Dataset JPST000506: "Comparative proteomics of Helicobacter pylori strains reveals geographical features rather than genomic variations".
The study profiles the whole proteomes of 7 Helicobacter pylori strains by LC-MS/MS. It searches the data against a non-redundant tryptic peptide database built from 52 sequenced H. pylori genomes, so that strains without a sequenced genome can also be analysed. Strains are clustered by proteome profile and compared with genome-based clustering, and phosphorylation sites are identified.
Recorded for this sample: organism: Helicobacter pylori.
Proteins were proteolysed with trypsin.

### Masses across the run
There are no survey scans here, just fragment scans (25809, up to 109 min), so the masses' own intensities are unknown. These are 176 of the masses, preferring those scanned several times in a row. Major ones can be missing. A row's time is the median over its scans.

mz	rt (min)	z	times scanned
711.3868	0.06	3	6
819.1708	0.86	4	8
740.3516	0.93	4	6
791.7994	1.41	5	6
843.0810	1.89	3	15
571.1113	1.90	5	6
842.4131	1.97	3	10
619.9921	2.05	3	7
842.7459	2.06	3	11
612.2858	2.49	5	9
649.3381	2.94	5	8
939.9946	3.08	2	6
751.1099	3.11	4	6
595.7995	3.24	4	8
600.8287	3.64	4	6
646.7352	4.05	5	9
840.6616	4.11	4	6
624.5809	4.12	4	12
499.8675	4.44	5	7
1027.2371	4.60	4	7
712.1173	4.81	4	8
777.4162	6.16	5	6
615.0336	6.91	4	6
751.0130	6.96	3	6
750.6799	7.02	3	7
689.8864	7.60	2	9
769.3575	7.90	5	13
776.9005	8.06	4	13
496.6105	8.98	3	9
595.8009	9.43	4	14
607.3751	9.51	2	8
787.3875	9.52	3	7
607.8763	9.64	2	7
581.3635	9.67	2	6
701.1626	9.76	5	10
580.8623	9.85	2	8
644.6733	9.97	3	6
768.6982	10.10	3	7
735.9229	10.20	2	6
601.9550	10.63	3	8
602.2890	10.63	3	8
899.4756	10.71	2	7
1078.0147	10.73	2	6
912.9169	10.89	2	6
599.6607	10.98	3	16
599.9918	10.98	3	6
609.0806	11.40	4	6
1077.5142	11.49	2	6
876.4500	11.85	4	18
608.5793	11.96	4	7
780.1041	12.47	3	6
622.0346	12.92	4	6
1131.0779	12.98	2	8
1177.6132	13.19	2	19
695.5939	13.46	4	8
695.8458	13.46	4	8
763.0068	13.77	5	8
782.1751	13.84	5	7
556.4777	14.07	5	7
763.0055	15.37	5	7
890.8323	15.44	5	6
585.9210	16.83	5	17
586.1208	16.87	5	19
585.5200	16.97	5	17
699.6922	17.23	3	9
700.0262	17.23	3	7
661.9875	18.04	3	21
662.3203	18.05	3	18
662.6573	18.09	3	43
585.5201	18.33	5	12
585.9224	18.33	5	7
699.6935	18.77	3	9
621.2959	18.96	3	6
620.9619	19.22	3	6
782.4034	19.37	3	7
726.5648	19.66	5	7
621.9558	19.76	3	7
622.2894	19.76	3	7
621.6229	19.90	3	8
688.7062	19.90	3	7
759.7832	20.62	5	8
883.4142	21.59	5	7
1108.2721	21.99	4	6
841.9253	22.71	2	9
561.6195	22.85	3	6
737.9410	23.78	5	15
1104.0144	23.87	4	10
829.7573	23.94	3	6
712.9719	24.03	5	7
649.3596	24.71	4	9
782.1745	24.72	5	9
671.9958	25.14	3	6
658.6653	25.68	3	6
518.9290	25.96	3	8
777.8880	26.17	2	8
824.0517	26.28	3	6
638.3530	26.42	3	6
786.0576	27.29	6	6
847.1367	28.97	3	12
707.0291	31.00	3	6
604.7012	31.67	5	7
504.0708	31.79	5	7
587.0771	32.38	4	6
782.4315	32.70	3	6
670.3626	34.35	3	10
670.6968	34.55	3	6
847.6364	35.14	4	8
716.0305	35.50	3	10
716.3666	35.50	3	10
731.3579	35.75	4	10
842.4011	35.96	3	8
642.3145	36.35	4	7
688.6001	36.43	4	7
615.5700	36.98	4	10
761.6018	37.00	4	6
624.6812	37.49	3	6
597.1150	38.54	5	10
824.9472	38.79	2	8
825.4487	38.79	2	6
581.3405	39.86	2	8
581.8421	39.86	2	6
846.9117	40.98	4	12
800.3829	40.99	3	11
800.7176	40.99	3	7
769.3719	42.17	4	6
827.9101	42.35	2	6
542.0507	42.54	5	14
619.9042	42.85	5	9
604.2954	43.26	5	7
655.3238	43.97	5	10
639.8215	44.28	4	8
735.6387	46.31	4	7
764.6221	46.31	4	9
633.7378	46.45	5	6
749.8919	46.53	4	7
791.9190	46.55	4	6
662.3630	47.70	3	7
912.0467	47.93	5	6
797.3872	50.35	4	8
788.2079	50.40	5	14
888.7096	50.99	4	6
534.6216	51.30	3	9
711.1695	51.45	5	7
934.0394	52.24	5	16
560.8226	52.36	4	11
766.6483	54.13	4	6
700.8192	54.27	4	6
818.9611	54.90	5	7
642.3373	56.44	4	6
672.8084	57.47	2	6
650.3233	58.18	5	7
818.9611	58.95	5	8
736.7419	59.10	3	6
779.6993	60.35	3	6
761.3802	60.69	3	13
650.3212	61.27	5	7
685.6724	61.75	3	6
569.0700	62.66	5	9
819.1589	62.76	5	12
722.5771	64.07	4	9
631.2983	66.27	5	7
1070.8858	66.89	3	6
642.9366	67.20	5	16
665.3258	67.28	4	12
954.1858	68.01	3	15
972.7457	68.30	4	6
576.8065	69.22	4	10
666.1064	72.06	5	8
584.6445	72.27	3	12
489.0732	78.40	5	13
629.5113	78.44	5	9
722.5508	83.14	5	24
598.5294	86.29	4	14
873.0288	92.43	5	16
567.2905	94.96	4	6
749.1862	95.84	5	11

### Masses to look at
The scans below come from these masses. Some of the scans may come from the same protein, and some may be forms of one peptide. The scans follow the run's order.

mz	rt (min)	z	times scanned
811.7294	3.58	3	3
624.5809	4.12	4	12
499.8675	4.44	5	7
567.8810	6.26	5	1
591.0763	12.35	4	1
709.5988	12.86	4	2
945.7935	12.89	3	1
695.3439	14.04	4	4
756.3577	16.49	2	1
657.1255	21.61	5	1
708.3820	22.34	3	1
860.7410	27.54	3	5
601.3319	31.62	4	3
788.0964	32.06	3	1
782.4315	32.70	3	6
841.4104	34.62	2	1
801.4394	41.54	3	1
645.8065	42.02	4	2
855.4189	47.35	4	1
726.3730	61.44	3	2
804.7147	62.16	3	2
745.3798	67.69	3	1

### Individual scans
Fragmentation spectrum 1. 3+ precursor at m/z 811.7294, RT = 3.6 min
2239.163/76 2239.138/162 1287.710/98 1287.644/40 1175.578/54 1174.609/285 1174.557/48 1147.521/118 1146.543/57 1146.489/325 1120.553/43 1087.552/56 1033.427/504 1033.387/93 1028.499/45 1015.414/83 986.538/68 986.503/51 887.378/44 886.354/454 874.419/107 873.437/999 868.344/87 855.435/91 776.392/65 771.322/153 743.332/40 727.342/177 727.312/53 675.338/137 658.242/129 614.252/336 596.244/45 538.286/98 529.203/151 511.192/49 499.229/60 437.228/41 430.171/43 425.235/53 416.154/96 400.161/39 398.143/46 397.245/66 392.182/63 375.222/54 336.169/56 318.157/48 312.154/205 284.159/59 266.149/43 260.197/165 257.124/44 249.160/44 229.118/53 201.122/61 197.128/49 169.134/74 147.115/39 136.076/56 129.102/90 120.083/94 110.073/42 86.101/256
Best hit: [Gln->pyro-Glu]-QC[Carbamidomethyl]KEELDFIISTIPTHYDLK (almost certain, 99%)
Protein: Alcohol dehydrogenase (AM496_02885, A0ABD4B6E0)
Identified fragments: 873.44 y7; 1033.43 b8; 886.35 b7; 614.25 int(PTHYD); 1174.61 y10; 727.34 int(PTHYDL); 260.20 y2; 771.32 b6; 529.20 b4; 675.34 y5; 658.24 b5; 1287.71 y11; 538.29 y4; 416.15 int(HYD); 120.08 immonium F; 855.44 y7-H2O; 129.10 y1-H2O; 868.34 b7-H2O; 1015.41 b8-H2O; 986.54 y8; 776.39 y6; 392.18 int(YDL); 201.12 int(IS); 499.23 int(PTHY); 136.08 immonium Y; 375.22 y3; 229.12 int(LD); 511.19 b4-H2O; 110.07 immonium H; 437.23 y7++; 743.33 a6; 400.16 b3; 147.12 y1

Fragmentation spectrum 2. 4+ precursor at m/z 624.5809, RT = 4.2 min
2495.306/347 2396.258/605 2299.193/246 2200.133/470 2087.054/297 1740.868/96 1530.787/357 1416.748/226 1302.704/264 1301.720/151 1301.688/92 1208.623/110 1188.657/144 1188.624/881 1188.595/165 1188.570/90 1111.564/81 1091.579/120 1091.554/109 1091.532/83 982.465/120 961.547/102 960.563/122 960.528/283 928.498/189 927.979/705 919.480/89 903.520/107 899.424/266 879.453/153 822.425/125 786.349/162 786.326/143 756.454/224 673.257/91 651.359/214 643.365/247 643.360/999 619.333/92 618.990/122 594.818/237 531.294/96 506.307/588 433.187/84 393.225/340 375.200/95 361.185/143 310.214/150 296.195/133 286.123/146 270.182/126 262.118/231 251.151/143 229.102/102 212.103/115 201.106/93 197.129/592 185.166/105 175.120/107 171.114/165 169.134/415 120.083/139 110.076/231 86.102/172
Best hit: VPVIYEENHLLPMGFIHLAFR (almost certain, 99%)
Protein: Insulinase family protein (HG562_03620, A0AAE7TSN3)
Identified fragments: 1188.62 y10; 2396.26 y20; 197.13 b2; 506.31 y4; 2200.13 y18; 169.13 a2; 2495.31 parent; 393.23 y3; 2087.05 y17; 960.53 y8; 643.37 y5; 2299.19 y19; 594.82 y10++; 756.45 y6; 651.36 y11++; 1301.72 y11; 310.21 int(PVI); 286.12 int(PMG); 251.15 int(HL); 120.08 immonium F; 296.20 b3; 1091.58 y9; 903.52 y7; 175.12 y1; 229.10 int(PM); 201.11 int(PM-CO); 433.19 int(PMGF)

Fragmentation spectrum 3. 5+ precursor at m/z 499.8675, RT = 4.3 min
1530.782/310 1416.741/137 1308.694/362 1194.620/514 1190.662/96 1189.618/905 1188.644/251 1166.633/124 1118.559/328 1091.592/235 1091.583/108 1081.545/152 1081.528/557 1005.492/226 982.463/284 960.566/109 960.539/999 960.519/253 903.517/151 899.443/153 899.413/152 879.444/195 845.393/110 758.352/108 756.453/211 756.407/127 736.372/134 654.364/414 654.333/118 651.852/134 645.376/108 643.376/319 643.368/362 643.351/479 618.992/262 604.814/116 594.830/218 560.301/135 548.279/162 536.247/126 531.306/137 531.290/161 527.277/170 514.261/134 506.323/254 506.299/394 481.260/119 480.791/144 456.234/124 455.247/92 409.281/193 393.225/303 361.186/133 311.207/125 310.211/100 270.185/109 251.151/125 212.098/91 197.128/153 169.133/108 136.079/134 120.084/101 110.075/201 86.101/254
Same neutral mass as scan 2, in a different charge state and at about the same time. The peaks in common include scan 2's y4, y5, y6, y7, y8, y9, y10 and y10++.
Best hit: VPVIYEENHLLPMGFIHLAFR (almost certain, 98%)
Protein: Insulinase family protein (HG562_03620, A0AAE7TSN3)
Identified fragments: 960.54 y8; 1189.62 y20-H2O++; 1081.53 b9; 1194.62 b10; 654.36 b11++; 506.30 y4; 643.37 y5; 393.23 y3; 1188.64 y10; 594.83 y10++; 756.45 y6; 409.28 b4; 197.13 b2; 903.52 y7; 251.15 int(HL); 1091.58 y9; 169.13 a2; 310.21 int(PVI)

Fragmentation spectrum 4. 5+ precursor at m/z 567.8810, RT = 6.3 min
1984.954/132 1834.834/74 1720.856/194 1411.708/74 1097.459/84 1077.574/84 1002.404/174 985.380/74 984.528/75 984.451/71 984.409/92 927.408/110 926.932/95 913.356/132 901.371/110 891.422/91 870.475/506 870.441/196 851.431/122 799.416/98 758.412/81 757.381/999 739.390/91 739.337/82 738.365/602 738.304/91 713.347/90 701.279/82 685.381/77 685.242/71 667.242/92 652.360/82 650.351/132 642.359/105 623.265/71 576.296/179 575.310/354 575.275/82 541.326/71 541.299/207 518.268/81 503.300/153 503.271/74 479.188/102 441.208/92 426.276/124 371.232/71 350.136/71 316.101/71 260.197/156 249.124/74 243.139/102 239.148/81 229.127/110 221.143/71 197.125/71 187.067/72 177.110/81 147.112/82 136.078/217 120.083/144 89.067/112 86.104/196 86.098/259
Best hit: VRLGDTDLIAEVEH[Carbamidomethyl]DYTIYGEELK (about even, 40%); else VRLGDTDLIAE[Carbamidomethyl]VEHDYTIYGEELK (less likely, 15%); else VRLGDTDLIAEVE[Carbamidomethyl]HDYTIYGEELK (less likely, 10%); else VRLGDTDLIAEVEHD[Carbamidomethyl]YTIYGEELK (less likely, 10%)
Protein: Urease subunit beta (ureB, P69996), if the peptide is right
Identified fragments under the best match: 757.38 b7; 738.37 y6; 870.48 b8; 575.31 y5; 86.10 immonium L/I; 136.08 immonium Y; 541.30 b5; 1720.86 b15; 260.20 y2; 1984.95 b17; 426.28 b4; 642.36 b6; 926.93 y15++; 891.42 y14++; 147.11 y1; 239.15 b2-NH3; 1834.83 y15-H2O; 350.14 int(YGE); 371.23 y3-H2O

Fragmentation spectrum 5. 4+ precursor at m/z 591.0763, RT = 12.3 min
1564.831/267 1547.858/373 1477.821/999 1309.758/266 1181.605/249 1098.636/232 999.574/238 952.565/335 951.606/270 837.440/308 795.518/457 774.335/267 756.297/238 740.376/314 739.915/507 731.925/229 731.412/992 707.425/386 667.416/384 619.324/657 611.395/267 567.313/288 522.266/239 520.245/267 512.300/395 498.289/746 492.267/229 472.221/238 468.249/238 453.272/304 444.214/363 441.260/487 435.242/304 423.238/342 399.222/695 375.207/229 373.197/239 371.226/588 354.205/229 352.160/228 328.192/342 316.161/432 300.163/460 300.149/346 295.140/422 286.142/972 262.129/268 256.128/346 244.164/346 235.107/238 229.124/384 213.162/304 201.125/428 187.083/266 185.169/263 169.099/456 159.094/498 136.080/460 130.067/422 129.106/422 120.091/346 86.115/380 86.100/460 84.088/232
Best hit: VADLVLWSPAFFGVKPNM[Oxidation]IIK (highly likely, 90%)
Protein: Urease subunit beta (ureB, P69996)
Identified fragments: 1477.82 y13; 731.41 y6; 286.14 b3; 498.29 b5; 399.22 b4; 619.32 int(PAFFGV); 371.23 a4; 159.09 immonium W; 667.42 y6-CH4SO; 1547.86 y14-NH3; 256.13 int(SPA); 1564.83 y14; 1309.76 y11; 472.22 int(PNM[Oxidation]I)

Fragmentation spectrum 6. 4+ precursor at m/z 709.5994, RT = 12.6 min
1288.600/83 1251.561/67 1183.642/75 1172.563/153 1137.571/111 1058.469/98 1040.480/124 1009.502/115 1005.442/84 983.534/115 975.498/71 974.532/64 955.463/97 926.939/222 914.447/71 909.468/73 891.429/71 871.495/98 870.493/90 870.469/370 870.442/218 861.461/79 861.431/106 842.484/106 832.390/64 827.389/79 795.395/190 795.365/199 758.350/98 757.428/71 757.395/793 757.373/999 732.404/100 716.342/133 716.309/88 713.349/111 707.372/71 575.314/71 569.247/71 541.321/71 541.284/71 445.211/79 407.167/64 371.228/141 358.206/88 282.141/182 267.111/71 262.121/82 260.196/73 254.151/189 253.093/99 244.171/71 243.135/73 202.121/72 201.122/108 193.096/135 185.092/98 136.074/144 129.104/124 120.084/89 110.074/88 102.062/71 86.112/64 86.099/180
Best hit: VRLGDTDLIAEVEHDYTIYGE[Carbamidomethyl]ELK (less likely, 25%)
Protein: Urease subunit beta (ureB, P69996), if the peptide is right
Identified fragments: 757.37 b7; 870.47 b8; 926.94 y15++; 795.40 y6; 1172.56 y9; 136.07 immonium Y; 371.23 y3-H2O; 129.10 y1-H2O; 983.53 b9; 1009.50 y8; 955.46 b17-H2O++; 1288.60 b22++; 1183.64 b11; 260.20 y2; 891.43 y14++; 575.31 y4

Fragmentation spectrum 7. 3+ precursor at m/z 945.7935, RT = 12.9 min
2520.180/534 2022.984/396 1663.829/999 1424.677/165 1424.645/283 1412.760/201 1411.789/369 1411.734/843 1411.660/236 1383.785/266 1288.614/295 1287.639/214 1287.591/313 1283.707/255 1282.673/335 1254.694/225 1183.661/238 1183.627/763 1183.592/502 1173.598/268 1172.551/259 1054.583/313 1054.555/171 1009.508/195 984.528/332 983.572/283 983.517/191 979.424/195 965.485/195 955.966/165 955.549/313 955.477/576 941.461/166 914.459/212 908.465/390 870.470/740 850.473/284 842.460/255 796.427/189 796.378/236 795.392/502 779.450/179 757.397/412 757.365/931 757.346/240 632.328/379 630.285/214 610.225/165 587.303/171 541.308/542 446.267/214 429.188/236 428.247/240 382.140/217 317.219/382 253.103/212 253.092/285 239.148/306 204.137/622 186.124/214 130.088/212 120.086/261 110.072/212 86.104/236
Best hit: VRLGDTDLIAEVEHDYTIYGEELK[Carbamidomethyl] (more likely than not, 70%)
Protein: Urease subunit beta (ureB, P69996), if the peptide is right
Identified fragments: 1663.83 b15; 1411.73 b13; 1183.63 b11; 870.47 b8; 204.14 y1; 955.48 b17-H2O++; 541.31 b5; 795.39 y6; 757.40 b7; 2022.98 b18-H2O; 908.47 y7; 317.22 y2; 632.33 y5; 1287.59 y10; 1054.58 b10; 239.15 b2-NH3; 253.09 int(HD); 428.25 y3-H2O; 186.12 y1-H2O; 446.27 y3; 110.07 immonium H; 1009.51 y8; 955.97 b17-NH3++; 1424.68 y11

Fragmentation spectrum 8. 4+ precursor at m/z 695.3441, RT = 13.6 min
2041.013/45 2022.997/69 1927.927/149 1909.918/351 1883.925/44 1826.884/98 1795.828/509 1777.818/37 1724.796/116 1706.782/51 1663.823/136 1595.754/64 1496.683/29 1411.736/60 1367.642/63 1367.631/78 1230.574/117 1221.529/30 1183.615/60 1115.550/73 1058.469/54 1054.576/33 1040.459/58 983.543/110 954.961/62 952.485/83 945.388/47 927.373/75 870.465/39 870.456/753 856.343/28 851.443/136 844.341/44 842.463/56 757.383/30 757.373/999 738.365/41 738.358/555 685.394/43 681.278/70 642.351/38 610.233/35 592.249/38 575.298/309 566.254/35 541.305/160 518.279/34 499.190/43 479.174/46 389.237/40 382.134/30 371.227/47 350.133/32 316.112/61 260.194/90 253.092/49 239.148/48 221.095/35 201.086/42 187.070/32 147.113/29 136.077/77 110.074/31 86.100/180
Best hit: VRLGDTDLIAEVEHDYTIYGEELK (almost certain, 99%)
Protein: Urease subunit beta (ureB, P69996)
Identified fragments: 1795.83 y15; 1909.92 b17-H2O; 575.30 y5; 541.31 b5; 1927.93 b17; 851.44 y7; 1663.82 b15; 1230.57 y10; 1724.80 y14; 983.54 b9; 1826.88 b16; 260.19 y2; 952.49 y8; 136.08 immonium Y; 1115.55 y9; 2023.00 b18-H2O; 1595.75 y13; 1367.64 y11; 954.96 y16++; 316.11 int(GEE); 1411.74 b13; 1183.62 b11; 842.46 a8; 1706.78 y14-H2O; 253.09 int(HD); 239.15 b2-NH3; 371.23 y3-H2O; 479.17 int(YGEE); 2041.01 b18; 201.09 int(AE); 738.37 y6; 389.24 y3; 870.47 b8; 642.35 b6; 1777.82 y15-H2O; 518.28 y4; 1054.58 b10; 187.07 int(GE); 350.13 int(YGE); 110.07 immonium H; 757.38 b7; 382.13 int(EHD); 1496.68 y12; 147.11 y1

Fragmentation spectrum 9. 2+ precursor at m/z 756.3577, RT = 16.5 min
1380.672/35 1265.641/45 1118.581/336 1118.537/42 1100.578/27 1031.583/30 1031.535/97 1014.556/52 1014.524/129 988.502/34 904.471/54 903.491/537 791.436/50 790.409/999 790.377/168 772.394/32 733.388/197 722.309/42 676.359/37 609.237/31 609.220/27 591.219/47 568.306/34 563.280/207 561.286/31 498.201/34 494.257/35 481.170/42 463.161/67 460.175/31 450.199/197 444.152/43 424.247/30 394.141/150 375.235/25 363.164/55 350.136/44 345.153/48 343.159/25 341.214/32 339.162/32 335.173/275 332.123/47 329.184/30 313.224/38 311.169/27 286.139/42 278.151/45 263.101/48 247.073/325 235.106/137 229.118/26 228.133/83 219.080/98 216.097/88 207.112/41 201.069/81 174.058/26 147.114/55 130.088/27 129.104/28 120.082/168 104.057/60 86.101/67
Best hit: MDFSQLGGLLDGMK (almost certain, 99%)
Protein: Nucleoid-associated protein HP_0035 (HP_0035, O24876)
Identified fragments: 790.41 y8; 903.49 y9; 1118.58 y11; 247.07 b2; 335.17 y3; 563.28 y5; 733.39 y7; 450.20 y4; 120.08 immonium F; 394.14 b3; 235.11 int(FS); 1014.52 y10-NH3; 219.08 a2; 1031.54 y10; 216.10 int(SQ); 228.13 int(LGG); 463.16 b4-H2O; 147.11 y1; 363.16 int(FSQ); 263.10 int(DF); 345.15 int(FSQ-H2O); 591.22 b5-H2O; 1265.64 y12; 278.15 y2; 481.17 b4; 722.31 b6; 286.14 int(LDG); 207.11 int(FS-CO); 676.36 y6; 1380.67 y13; 341.21 int(LGGL); 772.39 y8-H2O; 609.24 b5; 130.09 y1-NH3; 1100.58 y11-H2O; 229.12 int(LD)

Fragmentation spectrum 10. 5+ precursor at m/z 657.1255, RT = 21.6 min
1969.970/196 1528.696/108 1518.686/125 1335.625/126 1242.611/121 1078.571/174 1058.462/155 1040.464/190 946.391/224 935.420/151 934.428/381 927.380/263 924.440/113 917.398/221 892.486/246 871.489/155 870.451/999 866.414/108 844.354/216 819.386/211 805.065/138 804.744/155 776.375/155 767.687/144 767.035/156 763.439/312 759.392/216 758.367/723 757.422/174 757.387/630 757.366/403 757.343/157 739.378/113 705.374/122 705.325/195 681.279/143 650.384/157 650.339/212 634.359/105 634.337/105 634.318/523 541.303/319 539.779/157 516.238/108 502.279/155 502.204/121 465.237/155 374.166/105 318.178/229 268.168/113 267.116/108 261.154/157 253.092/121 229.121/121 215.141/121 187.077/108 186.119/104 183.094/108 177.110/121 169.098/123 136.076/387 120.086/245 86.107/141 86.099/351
Best hit: VRLGDTDLIAEVEHDYTIYGEELK[Carbamidomethyl]FGGGK (less likely, 35%)
Protein: Urease subunit beta (ureB, P69996), if the peptide is right
Identified fragments: 870.45 b8; 757.39 b7; 136.08 immonium Y; 86.10 immonium L/I; 541.30 b5; 763.44 y7; 892.49 y8; 318.18 y4; 1078.57 y10; 539.78 y10++; 261.15 y3; 767.04 y20+++; 804.74 y21+++; 465.24 y5; 739.38 b7-H2O

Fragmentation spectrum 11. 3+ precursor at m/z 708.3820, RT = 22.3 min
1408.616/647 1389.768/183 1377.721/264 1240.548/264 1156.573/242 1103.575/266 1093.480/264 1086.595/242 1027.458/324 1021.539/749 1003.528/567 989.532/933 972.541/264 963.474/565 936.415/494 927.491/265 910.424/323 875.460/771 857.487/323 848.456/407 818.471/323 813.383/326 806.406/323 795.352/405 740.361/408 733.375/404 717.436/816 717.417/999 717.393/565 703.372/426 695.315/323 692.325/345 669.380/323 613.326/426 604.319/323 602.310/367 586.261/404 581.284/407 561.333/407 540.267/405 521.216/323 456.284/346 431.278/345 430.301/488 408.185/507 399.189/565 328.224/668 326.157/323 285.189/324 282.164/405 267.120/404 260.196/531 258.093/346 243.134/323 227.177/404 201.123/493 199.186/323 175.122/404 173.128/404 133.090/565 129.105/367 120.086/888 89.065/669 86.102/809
Best hit: LLTPYFSAGALNGTGVMGLLK (highly likely, 90%)
Protein: Bifunctional anthranilate synthase component I family protein/aminotransferase class IV (RGC63_03030, A0AAW9KJ39)
Identified fragments: 989.53 y10; 717.44 y7; 875.46 b8-H2O; 1021.54 b10; 328.22 b3; 1003.53 b10-H2O; 717.39 b6-H2O; 260.20 y2; 430.30 y4; 561.33 y5; 227.18 b2; 818.47 y8; 857.49 y9-H2O

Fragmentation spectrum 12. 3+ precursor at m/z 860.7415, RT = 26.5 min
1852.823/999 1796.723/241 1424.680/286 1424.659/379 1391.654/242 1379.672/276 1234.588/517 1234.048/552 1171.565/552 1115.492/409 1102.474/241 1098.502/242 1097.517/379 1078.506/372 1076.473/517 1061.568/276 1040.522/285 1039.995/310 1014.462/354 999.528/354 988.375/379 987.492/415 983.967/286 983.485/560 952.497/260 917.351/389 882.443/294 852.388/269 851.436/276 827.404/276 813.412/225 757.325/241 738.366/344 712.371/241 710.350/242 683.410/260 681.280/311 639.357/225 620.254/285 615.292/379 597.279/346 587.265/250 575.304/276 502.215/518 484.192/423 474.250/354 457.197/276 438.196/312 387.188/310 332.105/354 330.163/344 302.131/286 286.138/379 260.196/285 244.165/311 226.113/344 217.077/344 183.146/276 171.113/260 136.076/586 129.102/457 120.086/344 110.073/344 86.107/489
Relative to scan 8, the neutral mass is about 198.14 Da lighter. Shared peaks include scan 8's y2, y5, y6, y7 and y8.
Best hit: LGDTDLIAEVEH[Carbamidomethyl]DYTIYGEELK (about even, 55%); else LGDTDLIAEVEHD[Carbamidomethyl]YTIYGEELK (less likely, 15%)
Protein: Urease subunit beta (ureB, P69996), if the peptide is right
Identified fragments under the best match: 136.08 immonium Y; 983.49 y16++; 502.22 b5; 129.10 y1-H2O; 286.14 b3; 615.29 b6; 1097.52 y18++; 1424.66 y11; 597.28 b6-H2O; 110.07 immonium H; 330.16 int(TDL); 738.37 y6; 387.19 b4; 260.20 y2; 575.30 y5; 851.44 y7; 171.11 b2; 952.50 y8

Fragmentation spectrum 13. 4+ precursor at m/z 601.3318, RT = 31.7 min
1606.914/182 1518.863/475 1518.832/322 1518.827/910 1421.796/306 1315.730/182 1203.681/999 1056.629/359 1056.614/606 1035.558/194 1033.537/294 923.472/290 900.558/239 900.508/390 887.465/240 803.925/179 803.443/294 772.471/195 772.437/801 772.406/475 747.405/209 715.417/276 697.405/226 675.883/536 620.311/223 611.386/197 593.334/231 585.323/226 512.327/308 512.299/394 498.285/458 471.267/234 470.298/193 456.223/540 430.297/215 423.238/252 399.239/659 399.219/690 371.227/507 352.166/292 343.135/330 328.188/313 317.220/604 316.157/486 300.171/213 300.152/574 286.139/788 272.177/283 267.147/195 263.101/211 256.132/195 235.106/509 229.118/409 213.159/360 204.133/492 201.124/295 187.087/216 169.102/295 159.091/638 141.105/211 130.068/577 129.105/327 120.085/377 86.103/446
Best hit: no confident match

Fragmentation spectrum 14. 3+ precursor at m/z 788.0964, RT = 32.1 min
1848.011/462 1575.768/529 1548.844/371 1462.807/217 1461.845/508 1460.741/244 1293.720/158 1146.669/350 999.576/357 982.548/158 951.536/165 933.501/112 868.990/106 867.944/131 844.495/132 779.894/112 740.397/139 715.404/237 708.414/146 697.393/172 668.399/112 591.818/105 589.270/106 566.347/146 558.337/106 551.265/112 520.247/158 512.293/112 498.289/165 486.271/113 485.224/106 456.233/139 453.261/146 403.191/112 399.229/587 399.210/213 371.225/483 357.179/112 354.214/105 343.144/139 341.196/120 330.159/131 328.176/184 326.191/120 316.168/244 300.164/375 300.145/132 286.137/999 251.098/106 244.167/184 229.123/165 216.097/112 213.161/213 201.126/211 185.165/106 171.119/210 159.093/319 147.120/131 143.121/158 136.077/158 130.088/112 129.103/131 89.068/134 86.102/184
Best hit: unidentified

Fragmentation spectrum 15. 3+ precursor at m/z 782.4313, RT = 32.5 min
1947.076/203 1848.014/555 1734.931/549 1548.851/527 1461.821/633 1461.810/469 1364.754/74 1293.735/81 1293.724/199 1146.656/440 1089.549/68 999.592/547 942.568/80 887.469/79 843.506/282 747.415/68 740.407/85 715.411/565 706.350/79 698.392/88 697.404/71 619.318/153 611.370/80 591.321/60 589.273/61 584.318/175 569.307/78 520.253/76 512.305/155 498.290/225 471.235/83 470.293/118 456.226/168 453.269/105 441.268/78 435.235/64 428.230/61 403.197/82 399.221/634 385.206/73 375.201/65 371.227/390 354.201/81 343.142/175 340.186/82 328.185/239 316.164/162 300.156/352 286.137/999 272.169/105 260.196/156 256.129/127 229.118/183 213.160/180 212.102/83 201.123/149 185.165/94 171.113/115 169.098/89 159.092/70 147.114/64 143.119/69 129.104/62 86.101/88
Compared with scan 5, the neutral mass is about 16.00 Da lighter. The peaks in common include scan 5's b3, b4 and b5. Shifted by that mass: scan 5's y6 to 715.41, y11 to 1293.74, y13 to 1461.82, y14 to 1548.85.
Best hit: VADLVLWSPAFFGVKPNMIIK (almost certain, 99%)
Protein: Urease subunit beta (ureB, P69996)
Identified fragments: 286.14 b3; 399.22 b4; 1461.82 y13; 715.41 y6; 1848.01 y16; 1734.93 y15; 999.59 y9; 1548.85 y14; 1146.66 y10; 371.23 a4; 843.51 y7; 328.19 int(DLV); 498.29 b5; 1947.08 y17; 229.12 int(DL); 213.16 int(LV); 343.14 int(PNM); 456.23 int(PNMI); 316.16 int(PAF); 260.20 y2; 619.32 int(PAFFGV); 201.12 int(DL-CO); 256.13 int(SPA); 470.29 a5; 171.11 b2; 185.17 int(LV-CO); 169.10 int(PA); 698.39 y6-NH3; 212.10 int(PN); 471.24 int(KPNM); 403.20 int(SPAF); 1293.74 y11; 611.37 b6; 942.57 y8; 441.27 int(DLVL); 569.31 int(PNMII); 520.25 int(PAFFG); 1364.75 y12; 159.09 immonium W; 143.12 a2; 147.11 y1

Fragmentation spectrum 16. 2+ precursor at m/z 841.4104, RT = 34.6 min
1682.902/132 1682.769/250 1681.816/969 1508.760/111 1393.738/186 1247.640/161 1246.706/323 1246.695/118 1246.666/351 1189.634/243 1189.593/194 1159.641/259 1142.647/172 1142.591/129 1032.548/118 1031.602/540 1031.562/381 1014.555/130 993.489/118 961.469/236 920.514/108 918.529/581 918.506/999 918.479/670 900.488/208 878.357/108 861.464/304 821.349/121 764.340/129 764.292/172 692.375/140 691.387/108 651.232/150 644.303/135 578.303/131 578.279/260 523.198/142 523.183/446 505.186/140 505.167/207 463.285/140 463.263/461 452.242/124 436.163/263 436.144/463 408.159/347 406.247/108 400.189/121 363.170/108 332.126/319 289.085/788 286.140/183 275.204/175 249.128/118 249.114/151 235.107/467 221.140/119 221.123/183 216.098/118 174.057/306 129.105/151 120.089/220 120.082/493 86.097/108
Best hit: [Acetyl]-MDFSQLGGLLDGMKK (almost certain, 99%)
Protein: Nucleoid-associated protein HP_0035 (HP_0035, O24876)
Identified fragments: 918.51 y9; 1681.82 parent; 289.09 b2; 1031.60 y10; 120.08 immonium F; 235.11 int(FS); 463.26 y4; 523.18 b4; 408.16 a3; 174.06 b1; 1159.64 y11; 900.49 y9-H2O; 505.17 b4-H2O; 1393.74 y13; 286.14 int(LDG); 275.20 y2; 1142.65 y11-NH3; 651.23 b5; 578.30 y5; 1014.56 y10-NH3; 764.34 b6; 821.35 b7; 216.10 int(SQ); 1246.70 y12; 1508.76 y14; 878.36 b8; 86.10 immonium L/I; 406.25 y3; 691.39 y6

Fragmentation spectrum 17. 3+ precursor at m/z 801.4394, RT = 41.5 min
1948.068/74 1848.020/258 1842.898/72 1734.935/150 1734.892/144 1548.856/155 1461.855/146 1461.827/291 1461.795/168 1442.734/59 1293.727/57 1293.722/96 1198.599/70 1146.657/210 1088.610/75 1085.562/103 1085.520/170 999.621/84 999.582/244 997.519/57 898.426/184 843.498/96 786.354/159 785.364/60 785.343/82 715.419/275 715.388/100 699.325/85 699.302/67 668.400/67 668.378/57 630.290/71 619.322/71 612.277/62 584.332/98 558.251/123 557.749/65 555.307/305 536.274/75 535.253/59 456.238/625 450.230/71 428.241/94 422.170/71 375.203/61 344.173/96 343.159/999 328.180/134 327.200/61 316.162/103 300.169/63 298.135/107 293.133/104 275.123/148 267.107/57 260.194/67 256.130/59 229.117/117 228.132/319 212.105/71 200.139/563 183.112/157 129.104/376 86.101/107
Relative to scan 15, this peptide measures about 57.02 Da heavier. The peaks in common include that scan's y6, y7, y10, y11, y13, y14, y15 and y16. Shifted by that mass: scan 15's b2 to 228.13, b3 to 343.16, b4 to 456.24, b5 to 555.31, b6 to 668.40.
Best hit: [Carbamidomethyl]-VADLVLWSPAFFGVKPNMIIK (more likely than not, 70%)
Protein: Urease subunit beta (ureB, P69996), if the peptide is right
Identified fragments: 343.16 b3; 456.24 b4; 200.14 a2; 129.10 a1; 228.13 b2; 555.31 b5; 1461.83 y13; 715.42 y6; 1848.02 y16; 1146.66 y10; 1548.86 y14; 1734.94 y15; 229.12 int(DL); 316.16 int(PAF); 843.50 y7; 999.62 y9; 619.32 int(PAFFGV); 668.40 b6; 260.19 y2; 300.17 int(LW); 1442.73 b13-H2O; 1293.73 y11

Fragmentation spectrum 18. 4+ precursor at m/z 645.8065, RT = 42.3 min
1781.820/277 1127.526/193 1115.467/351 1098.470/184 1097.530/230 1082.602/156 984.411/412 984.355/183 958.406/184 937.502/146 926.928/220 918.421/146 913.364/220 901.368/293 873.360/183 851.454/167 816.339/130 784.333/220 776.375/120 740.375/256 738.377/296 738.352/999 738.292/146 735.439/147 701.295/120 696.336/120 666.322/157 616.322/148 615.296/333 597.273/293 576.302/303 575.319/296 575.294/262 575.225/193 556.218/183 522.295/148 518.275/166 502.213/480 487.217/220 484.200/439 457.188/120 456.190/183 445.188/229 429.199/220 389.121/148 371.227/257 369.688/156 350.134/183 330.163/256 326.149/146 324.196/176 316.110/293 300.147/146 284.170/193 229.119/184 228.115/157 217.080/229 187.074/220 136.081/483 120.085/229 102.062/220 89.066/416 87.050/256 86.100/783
Best hit: LGDTDLIAEVEH[Carbamidomethyl]DYTIYGEELK (less likely, 20%); else LGDTDLIAE[Carbamidomethyl]VEHDYTIYGEELK (less likely, 5%); else LGDTDLIAEVE[Carbamidomethyl]HDYTIYGEELK (less likely, 5%); else LGDTDLIAEVEHD[Carbamidomethyl]YTIYGEELK (less likely, 5%)
Protein: Urease subunit beta (ureB, P69996), if the peptide is right
Identified fragments under the best match: 502.21 b5; 484.20 b5-H2O; 615.30 b6; 738.38 y6; 1781.82 y14; 575.29 y5; 371.23 y3-H2O; 330.16 int(TDL); 1097.53 y18++; 429.20 int(AEVE); 926.93 y15++; 350.13 int(YGE); 851.45 y7; 518.28 y4; 369.69 y6++; 918.42 y15-NH3++

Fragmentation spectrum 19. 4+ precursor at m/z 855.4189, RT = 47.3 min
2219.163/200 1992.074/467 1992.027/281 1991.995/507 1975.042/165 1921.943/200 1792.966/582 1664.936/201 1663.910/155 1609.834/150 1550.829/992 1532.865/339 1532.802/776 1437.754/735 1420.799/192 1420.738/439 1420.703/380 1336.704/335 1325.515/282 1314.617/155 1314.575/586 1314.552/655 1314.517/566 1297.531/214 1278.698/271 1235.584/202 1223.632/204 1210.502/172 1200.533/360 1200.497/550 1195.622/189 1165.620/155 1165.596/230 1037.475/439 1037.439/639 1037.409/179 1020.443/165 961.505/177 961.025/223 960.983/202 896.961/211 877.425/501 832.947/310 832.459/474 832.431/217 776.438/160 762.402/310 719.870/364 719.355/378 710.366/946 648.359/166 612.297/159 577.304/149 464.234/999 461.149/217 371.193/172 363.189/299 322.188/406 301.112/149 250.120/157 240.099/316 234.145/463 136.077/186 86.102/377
Best hit: LAHSGQGSLRDTITLLEQAINYC[Carbamidomethyl]DNAITESK (more likely than not, 65%); else LAHSGQGSLRDTLTLLEQAINYC[Carbamidomethyl]DNAITESK (less likely, 35%)
Protein: DNA polymerase III subunit gamma/tau (dnaX, A0A2A6XF05)
Identified fragments under the best match: 464.23 y4; 1550.83 b15; 710.37 b14-H2O++; 1532.80 b15-H2O; 1437.75 b14; 1314.55 y11; 1037.44 y9; 1792.97 b17; 877.43 y8; 832.46 b16++; 1992.07 b19; 234.15 y2; 322.19 b3; 1420.70 b14-NH3; 1200.53 y10; 1336.70 b13; 762.40 y7; 363.19 y3; 961.03 b18++; 461.15 int(C[Carbamidomethyl]DNA); 1297.53 y11-NH3; 1223.63 b12; 2219.16 b21; 1195.62 a12; 136.08 immonium Y; 371.19 int(LEQ); 648.36 y6; 1020.44 y9-NH3; 1975.04 b19-NH3; 1663.91 b16

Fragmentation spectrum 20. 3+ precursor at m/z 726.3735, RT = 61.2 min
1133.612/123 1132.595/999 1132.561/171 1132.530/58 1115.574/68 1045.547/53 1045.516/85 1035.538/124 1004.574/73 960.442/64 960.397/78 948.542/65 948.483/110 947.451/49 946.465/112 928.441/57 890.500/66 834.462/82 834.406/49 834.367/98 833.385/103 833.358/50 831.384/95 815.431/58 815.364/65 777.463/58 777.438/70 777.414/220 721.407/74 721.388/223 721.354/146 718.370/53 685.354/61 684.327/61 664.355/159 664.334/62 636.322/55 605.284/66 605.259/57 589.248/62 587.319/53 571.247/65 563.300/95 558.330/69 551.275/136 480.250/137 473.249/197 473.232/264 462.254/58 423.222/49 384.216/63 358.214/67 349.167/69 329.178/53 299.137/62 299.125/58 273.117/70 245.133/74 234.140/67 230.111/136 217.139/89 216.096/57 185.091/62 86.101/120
Best hit: TQMPFLDLVPSNLGLAGFEK (almost certain, 99%)
Protein: ParA family protein (F7218_06270, A0A1Q2PBS4)
Identified fragments: 1132.60 y11; 721.39 y7; 664.36 y6; 480.25 y4; 230.11 b2; 551.28 y5; 1035.54 y10; 946.47 b8; 833.39 b7; 834.46 y8; 1115.57 y11-NH3; 358.21 int(PFL); 605.28 b5; 815.36 b7-H2O; 185.09 int(PS); 928.44 b8-H2O; 718.37 b6; 1045.55 b9; 423.22 y3

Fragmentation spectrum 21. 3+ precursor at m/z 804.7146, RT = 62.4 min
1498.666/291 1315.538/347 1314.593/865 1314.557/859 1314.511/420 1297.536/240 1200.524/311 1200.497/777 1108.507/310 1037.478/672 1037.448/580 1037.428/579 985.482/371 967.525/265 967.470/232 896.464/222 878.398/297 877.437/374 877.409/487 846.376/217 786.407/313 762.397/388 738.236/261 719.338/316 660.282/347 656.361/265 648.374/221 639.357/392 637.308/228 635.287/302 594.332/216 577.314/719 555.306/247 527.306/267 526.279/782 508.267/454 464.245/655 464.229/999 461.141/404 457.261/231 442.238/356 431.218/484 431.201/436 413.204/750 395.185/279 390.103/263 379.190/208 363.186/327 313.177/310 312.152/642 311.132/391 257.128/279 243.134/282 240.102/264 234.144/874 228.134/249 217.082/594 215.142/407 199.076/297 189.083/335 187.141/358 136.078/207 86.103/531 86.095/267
Best hit: DTITLLEQAINYC[Carbamidomethyl]DNAITESK (more likely than not, 65%); else DTLTLLEQAINYC[Carbamidomethyl]DNAITESK (less likely, 35%)
Protein: DNA polymerase III subunit gamma/tau (dnaX, A0A2A6XF05)
Identified fragments under the best match: 464.23 y4; 234.14 y2; 1314.56 y11; 526.28 b5-H2O; 413.20 b4-H2O; 577.31 y5; 312.15 b3-H2O; 217.08 b2; 1037.45 y9; 431.22 b4; 461.14 int(C[Carbamidomethyl]DNA); 762.40 y7; 877.44 y8; 363.19 y3; 1200.52 y10; 878.40 y15++; 1498.67 y13; 243.13 int(LE); 86.10 immonium L/I; 967.53 b9-H2O; 228.13 int(IN); 1297.54 y11-NH3; 457.26 int(TLLE); 896.46 b8-H2O; 136.08 immonium Y

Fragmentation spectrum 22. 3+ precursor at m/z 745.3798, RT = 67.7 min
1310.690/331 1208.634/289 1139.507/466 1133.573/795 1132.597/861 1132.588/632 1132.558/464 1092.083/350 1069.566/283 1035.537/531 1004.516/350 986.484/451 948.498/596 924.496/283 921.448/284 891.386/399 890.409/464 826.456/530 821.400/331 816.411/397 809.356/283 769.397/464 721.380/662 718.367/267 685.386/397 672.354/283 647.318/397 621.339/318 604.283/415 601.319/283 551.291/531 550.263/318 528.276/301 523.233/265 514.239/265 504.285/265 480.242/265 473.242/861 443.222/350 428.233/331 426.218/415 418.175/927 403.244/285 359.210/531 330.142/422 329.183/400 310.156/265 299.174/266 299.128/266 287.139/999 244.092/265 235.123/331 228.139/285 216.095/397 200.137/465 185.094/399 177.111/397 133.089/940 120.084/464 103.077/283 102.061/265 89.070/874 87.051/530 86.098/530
Best hit: [Carbamidomethyl]-TQMPFLDLVPSNLGLAGFEK (less likely, 35%)
Protein: ParA family protein (F7218_06270, A0A1Q2PBS4), if the peptide is right
Identified fragments: 287.14 b2; 418.18 b3; 1132.60 y11; 721.38 y7; 948.50 y9; 551.29 y5; 1035.54 y10; 86.10 immonium L/I; 890.41 b7; 986.48 b8-NH3; 685.39 int(PFLDLV); 480.24 y4

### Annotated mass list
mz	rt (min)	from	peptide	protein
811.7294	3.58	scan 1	[Gln->pyro-Glu]-QC[Carbamidomethyl]KEELDFIISTIPTHYDLK	Alcohol dehydrogenase (A0ABD4B6E0)
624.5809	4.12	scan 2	VPVIYEENHLLPMGFIHLAFR	Insulinase family protein (A0AAE7TSN3)
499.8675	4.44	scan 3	VPVIYEENHLLPMGFIHLAFR	Insulinase family protein (A0AAE7TSN3)
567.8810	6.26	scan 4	VRLGDTDLIAEVEH[Carbamidomethyl]DYTIYGEELK (only a guess)	ureB, if the peptide is right
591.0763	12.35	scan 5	VADLVLWSPAFFGVKPNM[Oxidation]IIK	ureB
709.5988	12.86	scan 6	VRLGDTDLIAEVEHDYTIYGE[Carbamidomethyl]ELK (only a guess)	ureB, if the peptide is right
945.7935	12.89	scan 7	VRLGDTDLIAEVEHDYTIYGEELK[Carbamidomethyl] (uncertain)	ureB, if the peptide is right
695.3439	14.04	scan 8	VRLGDTDLIAEVEHDYTIYGEELK	ureB
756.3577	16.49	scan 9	MDFSQLGGLLDGMK	HP_0035
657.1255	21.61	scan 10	VRLGDTDLIAEVEHDYTIYGEELK[Carbamidomethyl]FGGGK (only a guess)	ureB, if the peptide is right
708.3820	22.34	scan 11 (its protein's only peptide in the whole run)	LLTPYFSAGALNGTGVMGLLK	Bifunctional anthranilate synthase component I family protein/aminotransferase class IV (A0AAW9KJ39) (rests on one peptide)
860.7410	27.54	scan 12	LGDTDLIAEVEH[Carbamidomethyl]DYTIYGEELK (uncertain)	ureB, if the peptide is right
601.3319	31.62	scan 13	unlabelled	-
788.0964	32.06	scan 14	unlabelled	-
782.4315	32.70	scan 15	VADLVLWSPAFFGVKPNMIIK	ureB
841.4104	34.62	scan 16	[Acetyl]-MDFSQLGGLLDGMKK	HP_0035
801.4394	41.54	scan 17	[Carbamidomethyl]-VADLVLWSPAFFGVKPNMIIK (uncertain)	ureB, if the peptide is right
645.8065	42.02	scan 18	LGDTDLIAEVEH[Carbamidomethyl]DYTIYGEELK (only a guess)	ureB, if the peptide is right
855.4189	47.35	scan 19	LAHSGQGSLRDTITLLEQAINYC[Carbamidomethyl]DNAITESK (I or L uncertain)	dnaX
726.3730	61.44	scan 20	TQMPFLDLVPSNLGLAGFEK	ParA family protein (A0A1Q2PBS4)
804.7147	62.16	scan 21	DTITLLEQAINYC[Carbamidomethyl]DNAITESK (I or L uncertain)	dnaX
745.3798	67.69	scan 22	[Carbamidomethyl]-TQMPFLDLVPSNLGLAGFEK (only a guess)	ParA family protein (A0A1Q2PBS4), if the peptide is right

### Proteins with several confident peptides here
- Scans 5, 8 and 15: 2 peptides of Urease subunit beta (ureB, P69996). These scans cover residues 21-44 and 431-451 of its 569 residues. Scans 4, 6, 7, 10, 12, 17 and 18 may belong here too.
- Scans 9 and 16: 2 peptides of Nucleoid-associated protein HP_0035 (HP_0035, O24876). These scans cover residues 1-15 of its 97 residues.
- Scans 19 and 21: 2 peptides of DNA polymerase III subunit gamma/tau (dnaX, A0A2A6XF05). These scans cover residues 204-234 of its 600 residues.